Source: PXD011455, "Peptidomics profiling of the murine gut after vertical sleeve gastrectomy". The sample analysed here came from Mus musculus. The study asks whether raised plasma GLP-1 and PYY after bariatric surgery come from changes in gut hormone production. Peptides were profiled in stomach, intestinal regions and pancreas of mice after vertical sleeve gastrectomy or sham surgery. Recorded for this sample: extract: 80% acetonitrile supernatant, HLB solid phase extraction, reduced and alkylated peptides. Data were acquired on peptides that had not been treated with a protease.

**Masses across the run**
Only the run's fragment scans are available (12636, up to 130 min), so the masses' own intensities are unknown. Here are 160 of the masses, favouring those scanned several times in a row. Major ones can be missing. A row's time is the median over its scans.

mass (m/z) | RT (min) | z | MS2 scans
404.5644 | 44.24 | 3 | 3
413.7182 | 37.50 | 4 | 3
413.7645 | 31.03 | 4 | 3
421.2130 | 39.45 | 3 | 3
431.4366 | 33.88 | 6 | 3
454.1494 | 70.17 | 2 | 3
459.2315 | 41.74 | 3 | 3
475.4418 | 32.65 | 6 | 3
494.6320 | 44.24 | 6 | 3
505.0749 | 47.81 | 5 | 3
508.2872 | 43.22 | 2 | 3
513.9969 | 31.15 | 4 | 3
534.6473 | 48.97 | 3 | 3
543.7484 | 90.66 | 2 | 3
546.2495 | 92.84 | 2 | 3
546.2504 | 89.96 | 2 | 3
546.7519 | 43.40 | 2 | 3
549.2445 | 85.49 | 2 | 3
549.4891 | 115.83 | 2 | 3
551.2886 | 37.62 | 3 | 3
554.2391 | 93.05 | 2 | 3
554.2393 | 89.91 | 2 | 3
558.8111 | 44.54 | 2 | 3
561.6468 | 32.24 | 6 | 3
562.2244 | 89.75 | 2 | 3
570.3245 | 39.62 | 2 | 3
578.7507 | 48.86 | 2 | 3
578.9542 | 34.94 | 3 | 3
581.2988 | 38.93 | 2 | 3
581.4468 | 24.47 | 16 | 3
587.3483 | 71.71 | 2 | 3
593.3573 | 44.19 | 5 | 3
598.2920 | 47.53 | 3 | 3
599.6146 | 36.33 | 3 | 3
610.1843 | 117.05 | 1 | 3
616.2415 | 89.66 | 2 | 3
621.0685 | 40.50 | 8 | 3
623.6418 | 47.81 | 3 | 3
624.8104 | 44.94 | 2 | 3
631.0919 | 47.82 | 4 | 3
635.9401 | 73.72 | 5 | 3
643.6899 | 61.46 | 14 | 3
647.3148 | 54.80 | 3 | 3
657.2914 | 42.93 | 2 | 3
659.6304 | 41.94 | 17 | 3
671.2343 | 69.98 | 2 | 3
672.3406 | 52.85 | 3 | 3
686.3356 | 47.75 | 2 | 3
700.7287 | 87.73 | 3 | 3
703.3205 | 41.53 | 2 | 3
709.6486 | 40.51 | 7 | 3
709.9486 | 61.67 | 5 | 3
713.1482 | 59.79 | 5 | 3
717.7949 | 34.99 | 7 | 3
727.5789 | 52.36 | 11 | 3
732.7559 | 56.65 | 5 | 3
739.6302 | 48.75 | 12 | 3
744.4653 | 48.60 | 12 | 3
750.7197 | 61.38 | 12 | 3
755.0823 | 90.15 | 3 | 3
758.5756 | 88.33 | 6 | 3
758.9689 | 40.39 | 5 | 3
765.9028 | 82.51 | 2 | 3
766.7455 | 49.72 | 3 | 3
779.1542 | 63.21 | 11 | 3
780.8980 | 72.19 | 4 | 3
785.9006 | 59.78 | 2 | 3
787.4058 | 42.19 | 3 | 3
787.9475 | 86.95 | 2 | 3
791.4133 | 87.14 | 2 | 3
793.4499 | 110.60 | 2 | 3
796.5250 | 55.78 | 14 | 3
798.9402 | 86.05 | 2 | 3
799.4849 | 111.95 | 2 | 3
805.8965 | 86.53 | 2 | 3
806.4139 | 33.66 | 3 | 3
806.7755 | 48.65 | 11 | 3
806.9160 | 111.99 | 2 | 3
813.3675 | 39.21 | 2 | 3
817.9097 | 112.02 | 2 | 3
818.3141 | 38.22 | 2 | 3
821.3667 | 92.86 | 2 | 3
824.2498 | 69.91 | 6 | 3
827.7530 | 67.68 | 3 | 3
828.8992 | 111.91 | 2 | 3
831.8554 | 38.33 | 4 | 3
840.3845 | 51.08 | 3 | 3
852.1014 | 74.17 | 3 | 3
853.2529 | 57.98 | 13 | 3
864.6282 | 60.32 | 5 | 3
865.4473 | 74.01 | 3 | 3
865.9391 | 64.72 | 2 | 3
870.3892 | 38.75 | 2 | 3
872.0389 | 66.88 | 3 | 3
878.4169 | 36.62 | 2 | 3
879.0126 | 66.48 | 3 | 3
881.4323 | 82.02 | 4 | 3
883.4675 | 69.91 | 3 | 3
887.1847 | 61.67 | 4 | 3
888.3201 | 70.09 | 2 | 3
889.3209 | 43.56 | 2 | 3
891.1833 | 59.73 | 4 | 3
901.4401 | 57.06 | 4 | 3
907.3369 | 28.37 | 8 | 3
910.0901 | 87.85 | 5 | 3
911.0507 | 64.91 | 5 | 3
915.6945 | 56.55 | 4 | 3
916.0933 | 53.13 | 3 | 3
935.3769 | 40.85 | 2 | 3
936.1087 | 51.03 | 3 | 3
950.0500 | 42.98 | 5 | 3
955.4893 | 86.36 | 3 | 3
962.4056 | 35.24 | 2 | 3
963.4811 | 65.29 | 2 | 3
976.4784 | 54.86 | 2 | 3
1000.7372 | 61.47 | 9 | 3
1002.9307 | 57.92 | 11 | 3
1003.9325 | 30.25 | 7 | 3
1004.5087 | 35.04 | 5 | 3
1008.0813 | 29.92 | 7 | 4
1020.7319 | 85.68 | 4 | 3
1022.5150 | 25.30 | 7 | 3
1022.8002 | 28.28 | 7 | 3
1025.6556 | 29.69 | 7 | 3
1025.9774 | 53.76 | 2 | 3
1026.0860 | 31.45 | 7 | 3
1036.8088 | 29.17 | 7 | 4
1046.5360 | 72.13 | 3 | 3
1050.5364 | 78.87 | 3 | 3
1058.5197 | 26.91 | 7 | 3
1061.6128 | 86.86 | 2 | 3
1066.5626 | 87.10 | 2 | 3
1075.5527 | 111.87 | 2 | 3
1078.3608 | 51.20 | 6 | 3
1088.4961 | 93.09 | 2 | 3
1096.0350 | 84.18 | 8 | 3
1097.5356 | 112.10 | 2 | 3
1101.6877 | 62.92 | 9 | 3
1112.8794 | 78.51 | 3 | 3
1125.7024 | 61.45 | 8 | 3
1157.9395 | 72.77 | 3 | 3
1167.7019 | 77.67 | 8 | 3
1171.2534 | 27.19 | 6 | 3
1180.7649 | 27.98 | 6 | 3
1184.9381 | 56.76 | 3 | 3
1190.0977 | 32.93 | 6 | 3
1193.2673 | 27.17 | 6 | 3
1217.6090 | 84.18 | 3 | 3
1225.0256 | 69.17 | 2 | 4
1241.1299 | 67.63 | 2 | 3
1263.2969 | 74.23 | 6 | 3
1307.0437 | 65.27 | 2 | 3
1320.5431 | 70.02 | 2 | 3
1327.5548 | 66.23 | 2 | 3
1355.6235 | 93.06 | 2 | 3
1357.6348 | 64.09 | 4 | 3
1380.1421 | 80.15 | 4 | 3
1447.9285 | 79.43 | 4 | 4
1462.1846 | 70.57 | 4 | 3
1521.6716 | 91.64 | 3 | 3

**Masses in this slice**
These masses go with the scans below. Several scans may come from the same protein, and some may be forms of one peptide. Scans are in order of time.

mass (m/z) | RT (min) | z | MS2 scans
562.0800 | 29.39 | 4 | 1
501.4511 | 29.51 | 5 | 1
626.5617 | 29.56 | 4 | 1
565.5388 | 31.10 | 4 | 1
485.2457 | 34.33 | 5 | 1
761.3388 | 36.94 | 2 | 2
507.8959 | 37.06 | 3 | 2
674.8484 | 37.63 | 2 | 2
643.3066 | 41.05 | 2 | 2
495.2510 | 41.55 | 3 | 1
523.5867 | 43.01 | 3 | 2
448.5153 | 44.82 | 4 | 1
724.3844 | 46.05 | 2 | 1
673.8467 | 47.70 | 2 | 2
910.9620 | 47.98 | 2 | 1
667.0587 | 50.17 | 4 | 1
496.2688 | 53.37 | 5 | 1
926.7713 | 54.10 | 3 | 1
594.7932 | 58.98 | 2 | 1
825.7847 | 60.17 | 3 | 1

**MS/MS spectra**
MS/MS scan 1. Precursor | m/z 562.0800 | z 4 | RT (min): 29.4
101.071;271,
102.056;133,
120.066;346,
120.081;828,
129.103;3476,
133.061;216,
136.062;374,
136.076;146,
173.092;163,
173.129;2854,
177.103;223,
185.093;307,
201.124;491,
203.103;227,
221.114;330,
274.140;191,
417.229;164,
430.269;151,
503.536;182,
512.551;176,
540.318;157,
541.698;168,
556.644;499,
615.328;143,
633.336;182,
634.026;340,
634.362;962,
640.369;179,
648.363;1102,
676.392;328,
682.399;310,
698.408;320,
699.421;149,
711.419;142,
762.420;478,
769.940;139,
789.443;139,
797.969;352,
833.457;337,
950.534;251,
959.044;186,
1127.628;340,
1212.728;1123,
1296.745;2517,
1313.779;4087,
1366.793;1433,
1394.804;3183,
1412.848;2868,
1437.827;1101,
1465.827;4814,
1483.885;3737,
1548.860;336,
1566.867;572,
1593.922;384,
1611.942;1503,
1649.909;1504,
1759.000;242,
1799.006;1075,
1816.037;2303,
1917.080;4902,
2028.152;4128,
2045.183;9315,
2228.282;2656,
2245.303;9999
Annotation:
m/z 133.061: y(1)+
m/z 1212.728: y(11)+
m/z 1313.779: y(12)+
m/z 1412.848: y(13)+
m/z 1483.885: y(14)+
m/z 1611.942: y(15)+
m/z 1759.000: y(16)+
m/z 1816.037: y(17)+
m/z 1917.080: y(18)+
m/z 959.044: y(18)++
m/z 2045.183: y(19)+
m/z 682.399: y(19)+++
m/z 540.318: y(20)++++
m/z 201.124: b(2)+
m/z 430.269: b(4)+
m/z 634.362: b(6)+
m/z 762.420: b(7)+
m/z 833.457: b(8)+
m/z 417.229: b(8)++
m/z 1296.745: y(12)-NH3+
m/z 698.408: y(13)-NH3++
m/z 1593.922: y(15)-H2O+
m/z 797.969: y(15)-NH3++
m/z 1799.006: y(17)-NH3+
m/z 950.534: y(18)-NH3++
m/z 2028.152: y(19)-NH3+
m/z 173.129: a(2)+
m/z 2245.303: precursor+
m/z 101.071: immonium Q
m/z 120.081: immonium F
Proposed sequence: SIKTGFQAVTGKRAQLRAKAN
Assignment confidence: 99%
Source protein: Eukaryotic translation initiation factor 2 subunit 2 (Eif2s2, Q99L45)

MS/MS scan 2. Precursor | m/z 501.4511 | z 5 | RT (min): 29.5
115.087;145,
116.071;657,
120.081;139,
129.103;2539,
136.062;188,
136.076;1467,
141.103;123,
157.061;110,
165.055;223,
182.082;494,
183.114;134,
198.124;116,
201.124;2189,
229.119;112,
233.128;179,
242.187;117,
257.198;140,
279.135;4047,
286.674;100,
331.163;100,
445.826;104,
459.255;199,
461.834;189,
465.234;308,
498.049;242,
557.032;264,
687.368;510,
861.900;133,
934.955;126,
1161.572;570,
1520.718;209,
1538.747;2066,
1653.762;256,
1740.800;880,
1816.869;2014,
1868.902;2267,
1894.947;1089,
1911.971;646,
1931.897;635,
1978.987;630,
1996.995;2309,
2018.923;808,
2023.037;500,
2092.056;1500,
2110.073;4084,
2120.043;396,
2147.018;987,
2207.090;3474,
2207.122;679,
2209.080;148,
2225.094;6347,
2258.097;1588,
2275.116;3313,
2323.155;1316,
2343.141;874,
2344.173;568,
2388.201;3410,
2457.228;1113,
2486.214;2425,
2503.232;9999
Annotation:
m/z 182.082: y(1)+
m/z 279.135: y(2)+
m/z 1816.869: y(15)+
m/z 1931.897: y(16)+
m/z 2018.923: y(17)+
m/z 2147.018: y(18)+
m/z 2275.116: y(19)+
m/z 2388.201: y(20)+
m/z 229.119: b(2)+
m/z 286.674: b(5)++
m/z 687.368: b(6)+
m/z 1894.947: b(16)+
m/z 2023.037: b(17)+
m/z 2110.073: b(18)+
m/z 2225.094: b(19)+
m/z 1161.572: b(20)++
m/z 2258.097: y(19)-NH3+
m/z 2092.056: b(18)-H2O+
m/z 2207.090: b(19)-H2O+
m/z 201.124: a(2)+
m/z 498.049: precursor-NH3^5
m/z 2503.232: precursor+
m/z 242.187: internal LK
m/z 257.198: internal KK
m/z 331.163: internal KSD
m/z 459.255: internal KKSD
m/z 136.076: immonium Y
Proposed sequence: DLKKSDGTRTC[Carbamidomethyl]ARLYEKSDPY
Assignment confidence: 99%
Source protein: Syncollin (Sycn, Q8VCK7)

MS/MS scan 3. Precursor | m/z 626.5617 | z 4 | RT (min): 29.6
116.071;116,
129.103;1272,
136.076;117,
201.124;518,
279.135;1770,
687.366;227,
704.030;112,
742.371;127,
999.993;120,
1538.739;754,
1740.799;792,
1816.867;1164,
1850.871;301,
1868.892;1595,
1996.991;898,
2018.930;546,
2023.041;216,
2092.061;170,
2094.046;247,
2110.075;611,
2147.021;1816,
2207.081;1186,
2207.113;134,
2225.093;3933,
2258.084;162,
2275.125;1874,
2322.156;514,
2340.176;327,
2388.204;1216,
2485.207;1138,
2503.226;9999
The same neutral mass as scan 2, at another charge and at about the same time. The peaks in common include that scan's b(18)+, b(19)+, y(2)+, y(15)+, y(17)+, y(18)+, y(19)+ and y(20)+.
Annotation:
m/z 279.135: y(2)+
m/z 1816.867: y(15)+
m/z 2018.930: y(17)+
m/z 2147.021: y(18)+
m/z 2275.125: y(19)+
m/z 2388.204: y(20)+
m/z 687.366: b(6)+
m/z 2023.041: b(17)+
m/z 2110.075: b(18)+
m/z 704.030: b(18)+++
m/z 2225.093: b(19)+
m/z 742.371: b(19)+++
m/z 2322.156: b(20)+
m/z 2258.084: y(19)-NH3+
m/z 2092.061: b(18)-H2O+
m/z 2207.081: b(19)-H2O+
m/z 201.124: a(2)+
m/z 2503.226: precursor+
m/z 136.076: immonium Y
Proposed sequence: DLKKSDGTRTC[Carbamidomethyl]ARLYEKSDPY
Assignment confidence: 90%
Source protein: Syncollin (Sycn, Q8VCK7)

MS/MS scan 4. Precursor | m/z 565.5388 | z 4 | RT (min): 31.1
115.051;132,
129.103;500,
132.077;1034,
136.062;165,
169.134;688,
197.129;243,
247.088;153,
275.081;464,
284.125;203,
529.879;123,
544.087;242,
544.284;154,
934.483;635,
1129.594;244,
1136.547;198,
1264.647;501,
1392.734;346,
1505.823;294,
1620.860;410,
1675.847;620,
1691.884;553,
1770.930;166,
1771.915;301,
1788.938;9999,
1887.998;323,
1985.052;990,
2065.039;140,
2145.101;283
Annotation:
m/z 934.483: y(8)+
m/z 1136.547: y(10)+
m/z 1264.647: y(11)+
m/z 1392.734: y(12)+
m/z 1505.823: y(13)+
m/z 1620.860: y(14)+
m/z 1691.884: y(15)+
m/z 1788.938: y(16)+
m/z 1887.998: y(17)+
m/z 1985.052: y(18)+
m/z 2145.101: y(19)+
m/z 275.081: b(2)+
m/z 1770.930: y(16)-H2O+
m/z 1771.915: y(16)-NH3+
m/z 247.088: a(2)+
m/z 169.134: internal PV-CO
m/z 197.129: internal PV
m/z 284.125: internal PAD
Proposed sequence: NC[Carbamidomethyl]PVPADLKKSDGTRTC[Carbamidomethyl]ARL
Assignment confidence: 99%
Source protein: Syncollin (Sycn, Q8VCK7)

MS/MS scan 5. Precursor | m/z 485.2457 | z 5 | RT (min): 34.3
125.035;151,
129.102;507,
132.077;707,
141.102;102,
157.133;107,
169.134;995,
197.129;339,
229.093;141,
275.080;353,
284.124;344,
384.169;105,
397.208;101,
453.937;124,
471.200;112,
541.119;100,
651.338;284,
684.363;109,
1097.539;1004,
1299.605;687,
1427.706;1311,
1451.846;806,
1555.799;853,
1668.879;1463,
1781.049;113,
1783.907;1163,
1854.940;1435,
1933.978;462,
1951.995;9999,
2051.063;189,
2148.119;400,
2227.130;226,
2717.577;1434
Compared with scan 4, this peptide measures about 163.07 Da heavier. The peaks in common include scan 4's b(2)+. Shifted by that mass: that scan's y(8)+ to 1097.539 (y(9)+ here), y(10)+ to 1299.605 (y(11)+ here), y(11)+ to 1427.706 (y(12)+ here), y(12)+ to 1555.799 (y(13)+ here), y(13)+ to 1668.879 (y(14)+ here).
Annotation:
m/z 1097.539: y(9)+
m/z 1299.605: y(11)+
m/z 1427.706: y(12)+
m/z 1555.799: y(13)+
m/z 1668.879: y(14)+
m/z 1783.907: y(15)+
m/z 1854.940: y(16)+
m/z 1951.995: y(17)+
m/z 651.338: y(17)+++
m/z 2051.063: y(18)+
m/z 684.363: y(18)+++
m/z 2148.119: y(19)+
m/z 275.080: b(2)+
m/z 471.200: b(4)+
m/z 1933.978: y(17)-H2O+
m/z 169.134: internal PV-CO
m/z 197.129: internal PV
m/z 284.124: internal PAD
m/z 397.208: internal PADL
Proposed sequence: NC[Carbamidomethyl]PVPADLKKSDGTRTC[Carbamidomethyl]ARLY
Assignment confidence: 99%
Source protein: Syncollin (Sycn, Q8VCK7)

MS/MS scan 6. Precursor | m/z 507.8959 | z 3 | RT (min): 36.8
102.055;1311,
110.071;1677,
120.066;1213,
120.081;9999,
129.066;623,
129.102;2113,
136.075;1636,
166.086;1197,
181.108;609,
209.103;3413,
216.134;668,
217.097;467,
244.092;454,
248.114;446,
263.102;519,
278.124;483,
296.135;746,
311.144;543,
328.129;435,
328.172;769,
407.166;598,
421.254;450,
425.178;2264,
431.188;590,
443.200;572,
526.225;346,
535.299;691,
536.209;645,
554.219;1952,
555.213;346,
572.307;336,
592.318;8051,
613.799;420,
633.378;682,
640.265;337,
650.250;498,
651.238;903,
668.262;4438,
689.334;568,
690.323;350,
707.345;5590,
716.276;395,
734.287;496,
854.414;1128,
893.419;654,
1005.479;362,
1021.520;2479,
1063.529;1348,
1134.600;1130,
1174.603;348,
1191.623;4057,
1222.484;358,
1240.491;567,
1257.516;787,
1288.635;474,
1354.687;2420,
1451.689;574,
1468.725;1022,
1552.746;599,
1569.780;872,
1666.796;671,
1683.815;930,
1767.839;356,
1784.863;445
Annotation:
m/z 166.086: y(1)+
m/z 421.254: y(3)+
m/z 535.299: y(4)+
m/z 592.318: y(5)+
m/z 707.345: y(6)+
m/z 854.414: y(7)+
m/z 209.103: b(2)+
m/z 296.135: b(3)+
m/z 425.178: b(4)+
m/z 554.219: b(5)+
m/z 668.262: b(6)+
m/z 1257.516: b(11)+
m/z 689.334: y(6)-H2O+
m/z 690.323: y(6)-NH3+
m/z 278.124: b(3)-H2O+
m/z 407.166: b(4)-H2O+
m/z 536.209: b(5)-H2O+
m/z 650.250: b(6)-H2O+
m/z 651.238: b(6)-NH3+
m/z 1240.491: b(11)-NH3+
m/z 181.108: a(2)+
m/z 526.225: a(5)+
m/z 640.265: a(6)+
m/z 244.092: internal EN
m/z 263.102: internal FD
m/z 328.172: internal GNR
m/z 443.200: internal DGNR
m/z 102.055: immonium E
m/z 110.071: immonium H
m/z 120.081: immonium F
Proposed sequence: HASEENFDGNRVF
Assignment confidence: 99%
Source protein: Carboxypeptidase B (Cpb1, B2RS76)
Likely also present: GAITNTNYGIC[Carbamidomethyl]LDSRRSK/4 at m/z 507.26, with b(2)+ 129.066, y(5)+ 633.378, y(8)+ 1021.520, y(9)+ 1134.600, y(10)+ 1191.623, y(11)+ 1354.687, y(12)+ 1468.725, y(13)+ 1569.780, y(14)+ 1683.815, y(15)+ 1784.863

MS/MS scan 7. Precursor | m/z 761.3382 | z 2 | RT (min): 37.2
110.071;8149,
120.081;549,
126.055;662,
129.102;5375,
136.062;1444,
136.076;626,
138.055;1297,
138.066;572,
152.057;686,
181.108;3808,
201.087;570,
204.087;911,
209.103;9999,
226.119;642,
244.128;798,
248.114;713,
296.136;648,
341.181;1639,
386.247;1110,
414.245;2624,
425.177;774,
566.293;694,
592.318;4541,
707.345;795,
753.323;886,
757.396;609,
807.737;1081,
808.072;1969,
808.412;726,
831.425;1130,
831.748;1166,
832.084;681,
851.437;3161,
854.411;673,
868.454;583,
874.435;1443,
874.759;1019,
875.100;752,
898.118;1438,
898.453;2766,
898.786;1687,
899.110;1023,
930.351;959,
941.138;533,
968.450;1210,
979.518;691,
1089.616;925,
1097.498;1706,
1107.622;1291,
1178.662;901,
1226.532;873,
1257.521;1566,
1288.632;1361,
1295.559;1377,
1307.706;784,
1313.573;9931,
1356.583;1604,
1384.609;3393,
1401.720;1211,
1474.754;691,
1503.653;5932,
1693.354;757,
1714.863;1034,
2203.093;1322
Same neutral mass as scan 6, in a different charge state and at about the same time. The peaks in common include scan 6's b(2)+, b(3)+, b(4)+, b(11)+, y(5)+, y(6)+ and y(7)+.
Annotation:
m/z 592.318: y(5)+
m/z 707.345: y(6)+
m/z 854.411: y(7)+
m/z 968.450: y(8)+
m/z 1097.498: y(9)+
m/z 1226.532: y(10)+
m/z 1313.573: y(11)+
m/z 1384.609: y(12)+
m/z 209.103: b(2)+
m/z 296.136: b(3)+
m/z 425.177: b(4)+
m/z 930.351: b(8)+
m/z 1257.521: b(11)+
m/z 1356.583: b(12)+
m/z 1295.559: y(11)-H2O+
m/z 181.108: a(2)+
m/z 110.071: immonium H
m/z 120.081: immonium F
Proposed sequence: HASEENFDGNRVF
Assignment confidence: 99%
Source protein: Carboxypeptidase B (Cpb1, B2RS76)

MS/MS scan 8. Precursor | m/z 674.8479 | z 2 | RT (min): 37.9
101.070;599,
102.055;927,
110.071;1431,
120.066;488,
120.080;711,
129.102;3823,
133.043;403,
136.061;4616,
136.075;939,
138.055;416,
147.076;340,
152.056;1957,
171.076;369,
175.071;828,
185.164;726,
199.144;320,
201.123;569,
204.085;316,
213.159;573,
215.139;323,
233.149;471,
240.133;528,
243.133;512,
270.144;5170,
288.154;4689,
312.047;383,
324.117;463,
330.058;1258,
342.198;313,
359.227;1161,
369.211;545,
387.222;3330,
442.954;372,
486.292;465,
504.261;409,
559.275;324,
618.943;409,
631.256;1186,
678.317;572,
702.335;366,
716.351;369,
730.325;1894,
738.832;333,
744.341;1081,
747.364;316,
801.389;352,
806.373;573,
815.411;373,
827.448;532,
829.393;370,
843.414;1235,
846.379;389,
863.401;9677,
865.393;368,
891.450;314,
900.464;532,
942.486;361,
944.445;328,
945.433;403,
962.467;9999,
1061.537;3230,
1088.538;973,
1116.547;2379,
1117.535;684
Annotation:
m/z 120.066: y(1)+
m/z 233.149: y(2)+
m/z 678.317: y(5)+
m/z 806.373: y(6)+
m/z 863.401: y(7)+
m/z 962.467: y(8)+
m/z 1061.537: y(9)+
m/z 175.071: b(2)+
m/z 288.154: b(3)+
m/z 387.222: b(4)+
m/z 486.292: b(5)+
m/z 1116.547: b(10)+
m/z 102.055: y(1)-H2O+
m/z 215.139: y(2)-H2O+
m/z 846.379: y(7)-NH3+
m/z 945.433: y(8)-NH3+
m/z 270.144: b(3)-H2O+
m/z 369.211: b(4)-H2O+
m/z 147.076: a(2)+
m/z 359.227: a(4)+
m/z 185.164: internal LV-CO
m/z 199.144: internal VV
m/z 201.123: internal SL
m/z 213.159: internal LV
m/z 243.133: internal EI
m/z 101.070: immonium Q
m/z 133.043: immonium C(cam)
Proposed sequence: SSLVVGQRC[Carbamidomethyl]EIT
Assignment confidence: 99%
Source protein: Syncollin (Sycn, Q8VCK7)

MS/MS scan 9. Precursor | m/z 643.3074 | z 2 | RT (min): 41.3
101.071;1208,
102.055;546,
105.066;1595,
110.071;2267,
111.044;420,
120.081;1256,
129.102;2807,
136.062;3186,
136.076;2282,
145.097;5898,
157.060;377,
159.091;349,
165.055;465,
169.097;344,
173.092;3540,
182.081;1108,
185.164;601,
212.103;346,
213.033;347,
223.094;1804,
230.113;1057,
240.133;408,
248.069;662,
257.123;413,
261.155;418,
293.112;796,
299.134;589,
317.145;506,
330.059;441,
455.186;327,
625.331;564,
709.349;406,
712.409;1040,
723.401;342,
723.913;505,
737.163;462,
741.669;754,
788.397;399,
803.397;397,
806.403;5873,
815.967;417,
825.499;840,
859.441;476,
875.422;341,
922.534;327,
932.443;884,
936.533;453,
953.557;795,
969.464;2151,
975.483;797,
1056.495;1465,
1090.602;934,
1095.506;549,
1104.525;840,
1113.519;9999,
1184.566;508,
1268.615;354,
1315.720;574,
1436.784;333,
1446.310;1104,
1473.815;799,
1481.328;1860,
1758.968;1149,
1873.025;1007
Annotation:
m/z 182.081: y(1)+
m/z 709.349: y(5)+
m/z 806.403: y(6)+
m/z 969.464: y(7)+
m/z 1056.495: y(8)+
m/z 1113.519: y(9)+
m/z 1184.566: y(10)+
m/z 173.092: b(2)+
m/z 230.113: b(3)+
m/z 317.145: b(4)+
m/z 975.483: b(9)+
m/z 1104.525: b(10)+
m/z 293.112: y(2)-H2O+
m/z 788.397: y(6)-H2O+
m/z 1095.506: y(9)-H2O+
m/z 212.103: b(3)-H2O+
m/z 299.134: b(4)-H2O+
m/z 145.097: a(2)+
m/z 625.331: internal PRLEE
m/z 102.055: immonium E
m/z 136.076: immonium Y
Proposed sequence: TAGSYPRLEEY
Assignment confidence: 99%
Source protein: Syncollin (Sycn, Q8VCK7)

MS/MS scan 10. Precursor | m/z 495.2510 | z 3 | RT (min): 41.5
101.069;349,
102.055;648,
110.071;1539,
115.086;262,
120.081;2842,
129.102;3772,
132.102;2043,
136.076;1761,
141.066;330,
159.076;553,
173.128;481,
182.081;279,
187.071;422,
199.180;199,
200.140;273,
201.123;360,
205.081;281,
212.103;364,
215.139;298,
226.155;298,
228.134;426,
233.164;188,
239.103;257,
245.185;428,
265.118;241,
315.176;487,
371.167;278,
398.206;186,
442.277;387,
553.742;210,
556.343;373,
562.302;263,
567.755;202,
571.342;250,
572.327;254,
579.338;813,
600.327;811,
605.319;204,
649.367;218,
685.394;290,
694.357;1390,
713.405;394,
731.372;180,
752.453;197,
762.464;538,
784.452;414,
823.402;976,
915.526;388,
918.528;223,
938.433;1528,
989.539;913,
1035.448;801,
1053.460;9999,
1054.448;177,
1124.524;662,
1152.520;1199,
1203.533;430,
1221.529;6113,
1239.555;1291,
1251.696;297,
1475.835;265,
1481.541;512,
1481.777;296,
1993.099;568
Annotation:
m/z 132.102: y(1)+
m/z 245.185: y(2)+
m/z 442.277: b(4)+
m/z 579.338: b(5)+
m/z 694.357: b(6)+
m/z 823.402: b(7)+
m/z 938.433: b(8)+
m/z 1053.460: b(9)+
m/z 1152.520: b(10)+
m/z 1239.555: b(11)+
m/z 120.081: b(2)-NH3++
m/z 562.302: b(5)-NH3+
m/z 1035.448: b(9)-H2O+
m/z 567.755: b(10)-H2O++
m/z 1221.529: b(11)-H2O+
m/z 1124.524: a(10)+
m/z 173.128: internal SL-CO
m/z 201.123: internal SL
m/z 102.055: immonium E
m/z 110.071: immonium H
Proposed sequence: RVSVHDEDDVSLI
Assignment confidence: 99%
Source protein: Carboxypeptidase B (Cpb1, B2RS76)

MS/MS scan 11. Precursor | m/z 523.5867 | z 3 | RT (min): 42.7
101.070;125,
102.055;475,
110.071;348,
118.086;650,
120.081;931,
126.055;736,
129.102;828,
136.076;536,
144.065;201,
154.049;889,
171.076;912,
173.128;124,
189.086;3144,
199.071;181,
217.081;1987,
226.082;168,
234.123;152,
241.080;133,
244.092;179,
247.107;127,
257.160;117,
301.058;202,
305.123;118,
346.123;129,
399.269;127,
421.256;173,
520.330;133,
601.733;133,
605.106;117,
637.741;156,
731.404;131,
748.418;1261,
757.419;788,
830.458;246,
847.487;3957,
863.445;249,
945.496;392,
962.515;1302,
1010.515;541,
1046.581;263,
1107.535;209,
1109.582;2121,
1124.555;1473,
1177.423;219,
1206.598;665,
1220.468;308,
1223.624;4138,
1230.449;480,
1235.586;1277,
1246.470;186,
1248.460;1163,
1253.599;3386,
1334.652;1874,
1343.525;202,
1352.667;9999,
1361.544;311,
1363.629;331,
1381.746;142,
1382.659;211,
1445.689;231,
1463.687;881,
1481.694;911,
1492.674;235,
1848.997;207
Annotation:
m/z 118.086: y(1)+
m/z 421.256: y(3)+
m/z 847.487: y(7)+
m/z 962.515: y(8)+
m/z 1109.582: y(9)+
m/z 1223.624: y(10)+
m/z 1352.667: y(11)+
m/z 217.081: b(2)+
m/z 346.123: b(3)+
m/z 257.160: y(2)-NH3+
m/z 830.458: y(7)-NH3+
m/z 945.496: y(8)-NH3+
m/z 1206.598: y(10)-NH3+
m/z 1334.652: y(11)-H2O+
m/z 1463.687: y(12)-H2O+
m/z 199.071: b(2)-H2O+
m/z 189.086: a(2)+
m/z 226.082: internal EN-H2O
m/z 244.092: internal EN
m/z 102.055: immonium E
m/z 120.081: immonium F
Proposed sequence: SEENFDGNRVFRV
Assignment confidence: 99%
Source protein: Carboxypeptidase B (Cpb1, B2RS76)

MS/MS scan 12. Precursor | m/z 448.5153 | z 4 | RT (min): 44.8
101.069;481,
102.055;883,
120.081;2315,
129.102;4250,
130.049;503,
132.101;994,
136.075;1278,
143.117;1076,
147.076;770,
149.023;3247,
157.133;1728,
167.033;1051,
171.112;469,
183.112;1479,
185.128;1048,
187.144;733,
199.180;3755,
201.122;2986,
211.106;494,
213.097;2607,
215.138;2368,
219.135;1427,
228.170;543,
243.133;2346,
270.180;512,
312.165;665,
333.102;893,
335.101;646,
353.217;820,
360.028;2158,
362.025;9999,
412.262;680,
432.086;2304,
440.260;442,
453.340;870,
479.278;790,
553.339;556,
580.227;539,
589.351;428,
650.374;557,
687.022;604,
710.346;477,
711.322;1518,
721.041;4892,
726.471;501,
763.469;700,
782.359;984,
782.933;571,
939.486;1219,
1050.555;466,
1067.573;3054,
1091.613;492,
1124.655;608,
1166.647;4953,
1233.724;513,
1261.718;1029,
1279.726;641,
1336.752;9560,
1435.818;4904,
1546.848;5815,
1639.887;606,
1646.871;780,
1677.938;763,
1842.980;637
Annotation:
m/z 213.097: y(2)+
m/z 312.165: y(3)+
m/z 440.260: y(4)+
m/z 553.339: y(5)+
m/z 939.486: y(8)+
m/z 1067.573: y(9)+
m/z 1166.647: y(10)+
m/z 1279.726: y(11)+
m/z 1336.752: y(12)+
m/z 1435.818: y(13)+
m/z 479.278: y(13)+++
m/z 782.933: y(14)++
m/z 1677.938: y(15)+
m/z 1050.555: y(9)-NH3+
m/z 1261.718: y(11)-H2O+
m/z 1546.848: y(14)-H2O+
m/z 199.180: a(2)+
m/z 270.180: internal VGI
m/z 101.069: immonium Q
m/z 102.055: immonium E
Proposed sequence: LLEVGIVKEEQLKVHG
Assignment confidence: 99%
Source protein: Eukaryotic translation initiation factor 1b (Eif1b, Q9CXU9)

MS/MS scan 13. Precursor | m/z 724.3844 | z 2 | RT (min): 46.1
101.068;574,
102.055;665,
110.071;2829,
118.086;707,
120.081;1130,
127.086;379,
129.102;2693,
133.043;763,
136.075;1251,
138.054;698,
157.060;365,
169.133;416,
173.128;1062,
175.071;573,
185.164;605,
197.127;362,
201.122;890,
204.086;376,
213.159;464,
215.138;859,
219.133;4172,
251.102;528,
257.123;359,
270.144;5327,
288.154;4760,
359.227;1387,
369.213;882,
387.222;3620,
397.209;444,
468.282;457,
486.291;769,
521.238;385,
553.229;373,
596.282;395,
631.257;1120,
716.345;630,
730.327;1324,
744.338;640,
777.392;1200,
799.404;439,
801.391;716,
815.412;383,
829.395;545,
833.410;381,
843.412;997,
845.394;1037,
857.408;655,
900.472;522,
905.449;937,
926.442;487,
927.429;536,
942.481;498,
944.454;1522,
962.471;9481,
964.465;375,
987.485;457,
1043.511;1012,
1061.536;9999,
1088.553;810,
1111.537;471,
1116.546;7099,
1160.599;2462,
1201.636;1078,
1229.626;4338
Compared with scan 8, the neutral mass is about 99.07 Da heavier. Shared peaks include that scan's b(2)+, b(3)+, b(4)+, b(5)+ and b(10)+. Moved by the same mass: that scan's y(1)+ to 219.133 (y(2)+ here), y(5)+ to 777.392 (y(6)+ here), y(6)+ to 905.449 (y(7)+ here), y(7)+ to 962.471 (y(8)+ here), y(8)+ to 1061.536 (y(9)+ here).
Annotation:
m/z 118.086: y(1)+
m/z 219.133: y(2)+
m/z 777.392: y(6)+
m/z 905.449: y(7)+
m/z 962.471: y(8)+
m/z 1061.536: y(9)+
m/z 1160.599: y(10)+
m/z 175.071: b(2)+
m/z 288.154: b(3)+
m/z 387.222: b(4)+
m/z 486.291: b(5)+
m/z 1116.546: b(10)+
m/z 1229.626: b(11)+
m/z 201.122: y(2)-H2O+
m/z 944.454: y(8)-H2O+
m/z 157.060: b(2)-H2O+
m/z 270.144: b(3)-H2O+
m/z 369.213: b(4)-H2O+
m/z 468.282: b(5)-H2O+
m/z 359.227: a(4)+
m/z 1088.553: a(10)+
m/z 1201.636: a(11)+
m/z 185.164: internal LV-CO
m/z 197.127: internal IT-H2O
m/z 213.159: internal LV
m/z 215.138: internal IT
m/z 102.055: immonium E
m/z 133.043: immonium C(cam)
Proposed sequence: SSLVVGQRC[Carbamidomethyl]EITV
Assignment confidence: 99%
Source protein: Syncollin (Sycn, Q8VCK7)

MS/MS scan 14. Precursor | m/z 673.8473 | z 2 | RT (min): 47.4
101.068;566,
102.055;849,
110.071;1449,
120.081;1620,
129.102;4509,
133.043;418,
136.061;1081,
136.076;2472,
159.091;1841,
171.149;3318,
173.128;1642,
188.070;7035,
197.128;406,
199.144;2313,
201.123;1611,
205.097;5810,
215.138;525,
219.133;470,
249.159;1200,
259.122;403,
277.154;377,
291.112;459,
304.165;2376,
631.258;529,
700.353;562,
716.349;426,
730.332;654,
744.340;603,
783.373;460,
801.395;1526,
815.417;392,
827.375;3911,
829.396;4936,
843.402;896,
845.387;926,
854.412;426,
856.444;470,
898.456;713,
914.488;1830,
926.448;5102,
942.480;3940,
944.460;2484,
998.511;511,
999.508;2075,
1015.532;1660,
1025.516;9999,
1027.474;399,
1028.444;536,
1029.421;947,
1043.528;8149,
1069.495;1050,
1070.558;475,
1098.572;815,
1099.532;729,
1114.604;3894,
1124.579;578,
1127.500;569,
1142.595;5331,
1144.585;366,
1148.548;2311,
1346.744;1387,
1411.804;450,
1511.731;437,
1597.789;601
Annotation:
m/z 205.097: y(1)+
m/z 304.165: y(2)+
m/z 1148.548: y(9)+
m/z 199.144: b(2)+
m/z 700.353: b(6)+
m/z 829.396: b(7)+
m/z 942.480: b(8)+
m/z 1043.528: b(9)+
m/z 1142.595: b(10)+
m/z 1025.516: b(9)-H2O+
m/z 1124.579: b(10)-H2O+
m/z 171.149: a(2)+
m/z 914.488: a(8)+
m/z 1015.532: a(9)+
m/z 1114.604: a(10)+
m/z 173.128: internal TV-CO
m/z 197.128: internal IT-H2O
m/z 201.123: internal TV
m/z 215.138: internal IT
m/z 102.055: immonium E
m/z 133.043: immonium C(cam)
m/z 159.091: immonium W
Proposed sequence: VVGQRC[Carbamidomethyl]EITVW
Assignment confidence: 98%
Source protein: Syncollin (Sycn, Q8VCK7)

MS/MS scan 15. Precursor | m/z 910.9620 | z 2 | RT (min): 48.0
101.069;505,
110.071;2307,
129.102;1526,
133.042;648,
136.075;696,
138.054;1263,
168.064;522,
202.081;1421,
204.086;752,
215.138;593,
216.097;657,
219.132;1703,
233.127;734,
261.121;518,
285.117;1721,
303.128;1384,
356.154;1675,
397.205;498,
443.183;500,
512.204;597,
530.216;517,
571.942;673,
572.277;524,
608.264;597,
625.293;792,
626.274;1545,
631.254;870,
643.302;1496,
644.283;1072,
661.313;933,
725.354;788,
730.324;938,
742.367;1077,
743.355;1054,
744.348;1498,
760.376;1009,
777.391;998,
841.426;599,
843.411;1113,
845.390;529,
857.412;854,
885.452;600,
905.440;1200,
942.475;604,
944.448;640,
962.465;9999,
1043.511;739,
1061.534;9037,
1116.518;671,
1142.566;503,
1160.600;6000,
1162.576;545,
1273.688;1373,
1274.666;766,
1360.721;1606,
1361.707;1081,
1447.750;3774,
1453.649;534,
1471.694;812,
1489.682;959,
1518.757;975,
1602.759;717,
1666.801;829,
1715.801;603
Relative to scan 13, this peptide measures about 373.16 Da heavier. The peaks in common include scan 13's y(2)+, y(6)+, y(7)+, y(8)+, y(9)+ and y(10)+. Moved by the same mass: scan 13's b(3)+ to 661.313 (b(7)+ here), b(4)+ to 760.376 (b(8)+ here), b(10)+ to 1489.682 (b(14)+ here), b(11)+ to 1602.759 (b(15)+ here).
Annotation:
m/z 219.132: y(2)+
m/z 777.391: y(6)+
m/z 905.440: y(7)+
m/z 962.465: y(8)+
m/z 1061.534: y(9)+
m/z 1160.600: y(10)+
m/z 1273.688: y(11)+
m/z 1360.721: y(12)+
m/z 1447.750: y(13)+
m/z 202.081: b(2)+
m/z 303.128: b(3)+
m/z 661.313: b(7)+
m/z 760.376: b(8)+
m/z 1489.682: b(14)+
m/z 1602.759: b(15)+
m/z 944.448: y(8)-H2O+
m/z 1043.511: y(9)-H2O+
m/z 285.117: b(3)-H2O+
m/z 356.154: b(4)-H2O+
m/z 443.183: b(5)-H2O+
m/z 530.216: b(6)-H2O+
m/z 643.302: b(7)-H2O+
m/z 644.283: b(7)-NH3+
m/z 742.367: b(8)-H2O+
m/z 743.355: b(8)-NH3+
m/z 841.426: b(9)-H2O+
m/z 1471.694: b(14)-H2O+
m/z 843.411: b(16)-H2O++
m/z 215.138: internal IT
m/z 216.097: internal NT
m/z 101.069: immonium Q
m/z 133.042: immonium C(cam)
Proposed sequence: SNTASSLVVGQRC[Carbamidomethyl]EITV
Assignment confidence: 99%
Source protein: Syncollin (Sycn, Q8VCK7)

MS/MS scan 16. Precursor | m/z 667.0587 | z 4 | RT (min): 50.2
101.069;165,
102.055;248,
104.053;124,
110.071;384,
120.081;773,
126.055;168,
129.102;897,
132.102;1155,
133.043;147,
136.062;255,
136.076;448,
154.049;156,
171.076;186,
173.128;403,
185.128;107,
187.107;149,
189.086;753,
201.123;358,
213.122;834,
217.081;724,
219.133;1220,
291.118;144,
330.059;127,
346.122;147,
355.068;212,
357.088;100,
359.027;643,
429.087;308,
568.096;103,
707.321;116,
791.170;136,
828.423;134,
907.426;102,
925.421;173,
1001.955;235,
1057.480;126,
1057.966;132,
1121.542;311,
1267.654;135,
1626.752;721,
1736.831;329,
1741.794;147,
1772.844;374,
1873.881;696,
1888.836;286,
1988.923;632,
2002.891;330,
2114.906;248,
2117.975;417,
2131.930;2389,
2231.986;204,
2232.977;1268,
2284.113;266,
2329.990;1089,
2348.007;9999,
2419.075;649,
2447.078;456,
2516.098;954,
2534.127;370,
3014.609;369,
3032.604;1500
Annotation:
m/z 132.102: y(1)+
m/z 219.133: y(2)+
m/z 217.081: b(2)+
m/z 346.122: b(3)+
m/z 1736.831: b(15)+
m/z 1873.881: b(16)+
m/z 1988.923: b(17)+
m/z 2117.975: b(18)+
m/z 2232.977: b(19)+
m/z 2348.007: b(20)+
m/z 2447.078: b(21)+
m/z 2534.127: b(22)+
m/z 201.123: y(2)-H2O+
m/z 2329.990: b(20)-H2O+
m/z 2516.098: b(22)-H2O+
m/z 189.086: a(2)+
m/z 2419.075: a(21)+
m/z 187.107: internal VS
m/z 102.055: immonium E
m/z 110.071: immonium H
m/z 120.081: immonium F
Proposed sequence: SEENFDGNRVFRVSVHDEDDVSL
Assignment confidence: 90%
Source protein: Carboxypeptidase B (Cpb1, B2RS76)

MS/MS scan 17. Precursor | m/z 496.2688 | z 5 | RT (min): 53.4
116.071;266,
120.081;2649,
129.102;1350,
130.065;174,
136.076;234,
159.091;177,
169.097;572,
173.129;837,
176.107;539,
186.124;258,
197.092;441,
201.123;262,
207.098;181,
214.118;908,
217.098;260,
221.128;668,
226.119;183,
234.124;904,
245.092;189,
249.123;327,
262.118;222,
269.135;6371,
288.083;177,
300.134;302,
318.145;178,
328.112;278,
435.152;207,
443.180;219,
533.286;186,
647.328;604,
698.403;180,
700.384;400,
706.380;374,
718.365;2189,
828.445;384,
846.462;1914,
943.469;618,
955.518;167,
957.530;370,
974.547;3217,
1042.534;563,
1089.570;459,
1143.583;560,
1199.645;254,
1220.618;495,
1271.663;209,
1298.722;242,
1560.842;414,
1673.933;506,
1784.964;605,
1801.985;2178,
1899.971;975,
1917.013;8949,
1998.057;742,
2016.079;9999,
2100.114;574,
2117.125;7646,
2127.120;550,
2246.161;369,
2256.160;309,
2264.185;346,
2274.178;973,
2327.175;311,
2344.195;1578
Annotation:
m/z 533.286: y(4)+
m/z 647.328: y(5)+
m/z 718.365: y(6)+
m/z 846.462: y(7)+
m/z 974.547: y(8)+
m/z 1220.618: y(10)+
m/z 1560.842: y(13)+
m/z 1673.933: y(14)+
m/z 1801.985: y(15)+
m/z 1917.013: y(16)+
m/z 2016.079: y(17)+
m/z 2117.125: y(18)+
m/z 706.380: y(18)+++
m/z 2264.185: y(19)+
m/z 214.118: b(2)+
m/z 957.530: y(8)-NH3+
m/z 1784.964: y(15)-NH3+
m/z 1899.971: y(16)-NH3+
m/z 1998.057: y(17)-H2O+
m/z 2100.114: y(18)-NH3+
m/z 197.092: b(2)-NH3+
m/z 186.124: a(2)+
m/z 173.129: internal TV-CO
m/z 201.123: internal TV
m/z 221.128: internal FT-CO
m/z 234.124: internal NF-CO
m/z 249.123: internal FT
m/z 262.118: internal NF
m/z 120.081: immonium F
Proposed sequence: VNFTVDQIRAIMDKKANIRNM
Assignment confidence: 99%
Source protein: Elongation factor 2 (Eef2, P58252)

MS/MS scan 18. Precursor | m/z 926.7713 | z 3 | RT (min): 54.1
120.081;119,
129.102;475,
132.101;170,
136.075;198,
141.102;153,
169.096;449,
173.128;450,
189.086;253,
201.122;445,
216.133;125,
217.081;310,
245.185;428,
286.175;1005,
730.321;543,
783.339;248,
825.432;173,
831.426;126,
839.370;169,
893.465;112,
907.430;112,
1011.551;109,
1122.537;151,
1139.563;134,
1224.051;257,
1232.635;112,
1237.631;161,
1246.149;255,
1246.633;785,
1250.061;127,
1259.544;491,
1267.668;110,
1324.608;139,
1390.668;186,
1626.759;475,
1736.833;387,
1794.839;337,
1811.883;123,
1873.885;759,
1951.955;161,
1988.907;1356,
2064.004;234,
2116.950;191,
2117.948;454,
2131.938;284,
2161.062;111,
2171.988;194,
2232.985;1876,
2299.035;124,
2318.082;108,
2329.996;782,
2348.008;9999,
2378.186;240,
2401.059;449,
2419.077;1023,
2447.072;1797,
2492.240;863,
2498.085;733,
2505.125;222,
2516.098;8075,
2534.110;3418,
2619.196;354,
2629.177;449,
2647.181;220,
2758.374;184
Relative to scan 16, this peptide measures about 113.09 Da heavier. Shared peaks include scan 16's b(16)+, b(17)+, b(18)+, b(19)+, b(20)+, b(21)+, b(22)+ and y(1)+.
Annotation:
m/z 132.101: y(1)+
m/z 245.185: y(2)+
m/z 217.081: b(2)+
m/z 1736.833: b(15)+
m/z 1873.885: b(16)+
m/z 1988.907: b(17)+
m/z 2117.948: b(18)+
m/z 2232.985: b(19)+
m/z 2348.008: b(20)+
m/z 2447.072: b(21)+
m/z 1224.051: b(21)++
m/z 2534.110: b(22)+
m/z 2647.181: b(23)+
m/z 2329.996: b(20)-H2O+
m/z 2516.098: b(22)-H2O+
m/z 2629.177: b(23)-H2O+
m/z 189.086: a(2)+
m/z 2419.077: a(21)+
m/z 2619.196: a(23)+
m/z 173.128: internal SL-CO
m/z 201.122: internal SL
m/z 286.175: internal VSV
m/z 120.081: immonium F
Proposed sequence: SEENFDGNRVFRVSVHDEDDVSLI
Assignment confidence: 90%
Source protein: Carboxypeptidase B (Cpb1, B2RS76)

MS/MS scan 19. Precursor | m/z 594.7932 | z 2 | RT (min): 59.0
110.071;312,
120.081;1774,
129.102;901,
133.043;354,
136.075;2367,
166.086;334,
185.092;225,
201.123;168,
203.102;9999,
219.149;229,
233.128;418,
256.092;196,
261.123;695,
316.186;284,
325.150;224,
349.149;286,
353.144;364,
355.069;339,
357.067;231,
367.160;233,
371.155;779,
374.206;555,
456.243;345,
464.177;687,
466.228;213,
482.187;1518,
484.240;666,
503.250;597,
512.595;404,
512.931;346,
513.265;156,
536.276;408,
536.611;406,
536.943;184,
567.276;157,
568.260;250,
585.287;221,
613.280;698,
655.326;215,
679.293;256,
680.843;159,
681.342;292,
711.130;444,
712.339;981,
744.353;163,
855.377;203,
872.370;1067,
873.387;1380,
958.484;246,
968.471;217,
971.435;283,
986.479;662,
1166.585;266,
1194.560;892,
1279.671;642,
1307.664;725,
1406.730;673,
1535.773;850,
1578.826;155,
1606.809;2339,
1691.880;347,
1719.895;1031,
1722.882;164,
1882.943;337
Annotation:
m/z 203.102: y(2)+
m/z 316.186: y(3)+
m/z 613.280: b(6)+
m/z 986.479: b(9)+
m/z 185.092: y(2)-H2O+
m/z 367.160: b(4)-H2O+
m/z 482.187: b(5)-H2O+
m/z 968.471: b(9)-H2O+
m/z 585.287: a(6)+
m/z 958.484: a(9)+
m/z 233.128: internal PY-CO
m/z 261.123: internal PY
m/z 371.155: internal PGTD
m/z 374.206: internal LPY
m/z 484.240: internal PGTDL
m/z 136.075: immonium Y
Proposed sequence: EPGTDLPYLPS
Assignment confidence: 90%
Source protein: Syncollin (Sycn, Q8VCK7)

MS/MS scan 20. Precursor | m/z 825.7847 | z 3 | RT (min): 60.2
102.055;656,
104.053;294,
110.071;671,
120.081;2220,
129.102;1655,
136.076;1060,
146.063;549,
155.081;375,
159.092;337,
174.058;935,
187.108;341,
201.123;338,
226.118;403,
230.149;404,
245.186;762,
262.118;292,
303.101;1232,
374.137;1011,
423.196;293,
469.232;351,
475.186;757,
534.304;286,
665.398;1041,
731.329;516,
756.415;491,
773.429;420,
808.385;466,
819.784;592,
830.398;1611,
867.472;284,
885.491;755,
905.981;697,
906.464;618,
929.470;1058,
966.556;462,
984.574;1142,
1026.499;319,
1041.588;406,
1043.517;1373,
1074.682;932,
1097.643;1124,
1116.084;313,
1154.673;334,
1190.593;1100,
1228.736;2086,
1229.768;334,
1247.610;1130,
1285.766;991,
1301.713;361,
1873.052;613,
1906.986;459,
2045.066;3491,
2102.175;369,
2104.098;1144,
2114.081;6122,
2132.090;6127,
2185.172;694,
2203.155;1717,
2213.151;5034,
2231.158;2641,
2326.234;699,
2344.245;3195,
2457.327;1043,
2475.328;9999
Annotation:
m/z 245.186: y(2)+
m/z 665.398: y(6)+
m/z 1074.682: y(10)+
m/z 1228.736: y(12)+
m/z 1285.766: y(13)+
m/z 1873.052: y(18)+
m/z 174.058: b(1)+
m/z 303.101: b(2)+
m/z 374.137: b(3)+
m/z 475.186: b(4)+
m/z 731.329: b(6)+
m/z 830.398: b(7)+
m/z 929.470: b(8)+
m/z 1043.517: b(9)+
m/z 1190.593: b(10)+
m/z 1247.610: b(11)+
m/z 905.981: b(17)++
m/z 2045.066: b(19)+
m/z 2132.090: b(20)+
m/z 2231.158: b(21)+
m/z 1116.084: b(21)++
m/z 2344.245: b(22)+
m/z 1026.499: b(9)-NH3+
m/z 2114.081: b(20)-H2O+
m/z 2213.151: b(21)-H2O+
m/z 2326.234: b(22)-H2O+
m/z 146.063: a(1)+
m/z 2104.098: a(20)+
m/z 2203.155: a(21)+
m/z 819.784: precursor-H2O+++
m/z 2475.328: precursor+
m/z 155.081: internal GP
m/z 187.108: internal SV
m/z 226.118: internal GPA
m/z 230.149: internal TK
m/z 262.118: internal NF
m/z 534.304: internal PHSVL
m/z 102.055: immonium E
m/z 104.053: immonium M
m/z 110.071: immonium H
m/z 120.081: immonium F
Proposed sequence: [Acetyl]-MEATKQVVNFGPGPAKLPHSVLL
Assignment confidence: 99%
Source protein: Phosphoserine aminotransferase (Psat1, Q99K85)

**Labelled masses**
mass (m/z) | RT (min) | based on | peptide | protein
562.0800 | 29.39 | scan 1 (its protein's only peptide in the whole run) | SIKTGFQAVTGKRAQLRAKAN | Eif2s2 (rests on one peptide)
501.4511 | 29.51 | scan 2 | DLKKSDGTRTC[Carbamidomethyl]ARLYEKSDPY | Sycn
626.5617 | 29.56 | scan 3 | DLKKSDGTRTC[Carbamidomethyl]ARLYEKSDPY | Sycn
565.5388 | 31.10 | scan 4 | NC[Carbamidomethyl]PVPADLKKSDGTRTC[Carbamidomethyl]ARL | Sycn
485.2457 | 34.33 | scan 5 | NC[Carbamidomethyl]PVPADLKKSDGTRTC[Carbamidomethyl]ARLY | Sycn
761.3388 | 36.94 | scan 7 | HASEENFDGNRVF | Cpb1
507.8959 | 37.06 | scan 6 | HASEENFDGNRVF | Cpb1
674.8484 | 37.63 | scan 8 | SSLVVGQRC[Carbamidomethyl]EIT | Sycn
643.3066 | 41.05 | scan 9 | TAGSYPRLEEY | Sycn
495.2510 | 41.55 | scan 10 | RVSVHDEDDVSLI | Cpb1
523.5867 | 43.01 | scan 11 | SEENFDGNRVFRV | Cpb1
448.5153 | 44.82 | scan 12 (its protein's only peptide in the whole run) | LLEVGIVKEEQLKVHG | Eif1b (rests on one peptide)
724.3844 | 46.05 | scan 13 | SSLVVGQRC[Carbamidomethyl]EITV | Sycn
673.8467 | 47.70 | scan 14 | VVGQRC[Carbamidomethyl]EITVW | Sycn
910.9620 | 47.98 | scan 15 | SNTASSLVVGQRC[Carbamidomethyl]EITV | Sycn
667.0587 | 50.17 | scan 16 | SEENFDGNRVFRVSVHDEDDVSL | Cpb1
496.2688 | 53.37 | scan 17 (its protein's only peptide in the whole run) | VNFTVDQIRAIMDKKANIRNM | Eef2 (rests on one peptide)
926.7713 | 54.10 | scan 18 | SEENFDGNRVFRVSVHDEDDVSLI | Cpb1
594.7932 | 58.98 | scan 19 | EPGTDLPYLPS | Sycn
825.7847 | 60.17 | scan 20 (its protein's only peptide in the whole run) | [Acetyl]-MEATKQVVNFGPGPAKLPHSVLL | Psat1 (rests on one peptide)

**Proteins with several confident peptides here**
- Scans 2, 3, 4, 5, 8, 9, 13, 14, 15 and 19: 9 peptides of Syncollin (Sycn, Q8VCK7). These scans cover residues 22-48, 61-71, 74-91 and 104-114 of its 134 residues.
- Scans 6, 7, 10, 11, 16 and 18: 5 peptides of Carboxypeptidase B (Cpb1, B2RS76). These scans cover residues 14-39 of its 415 residues.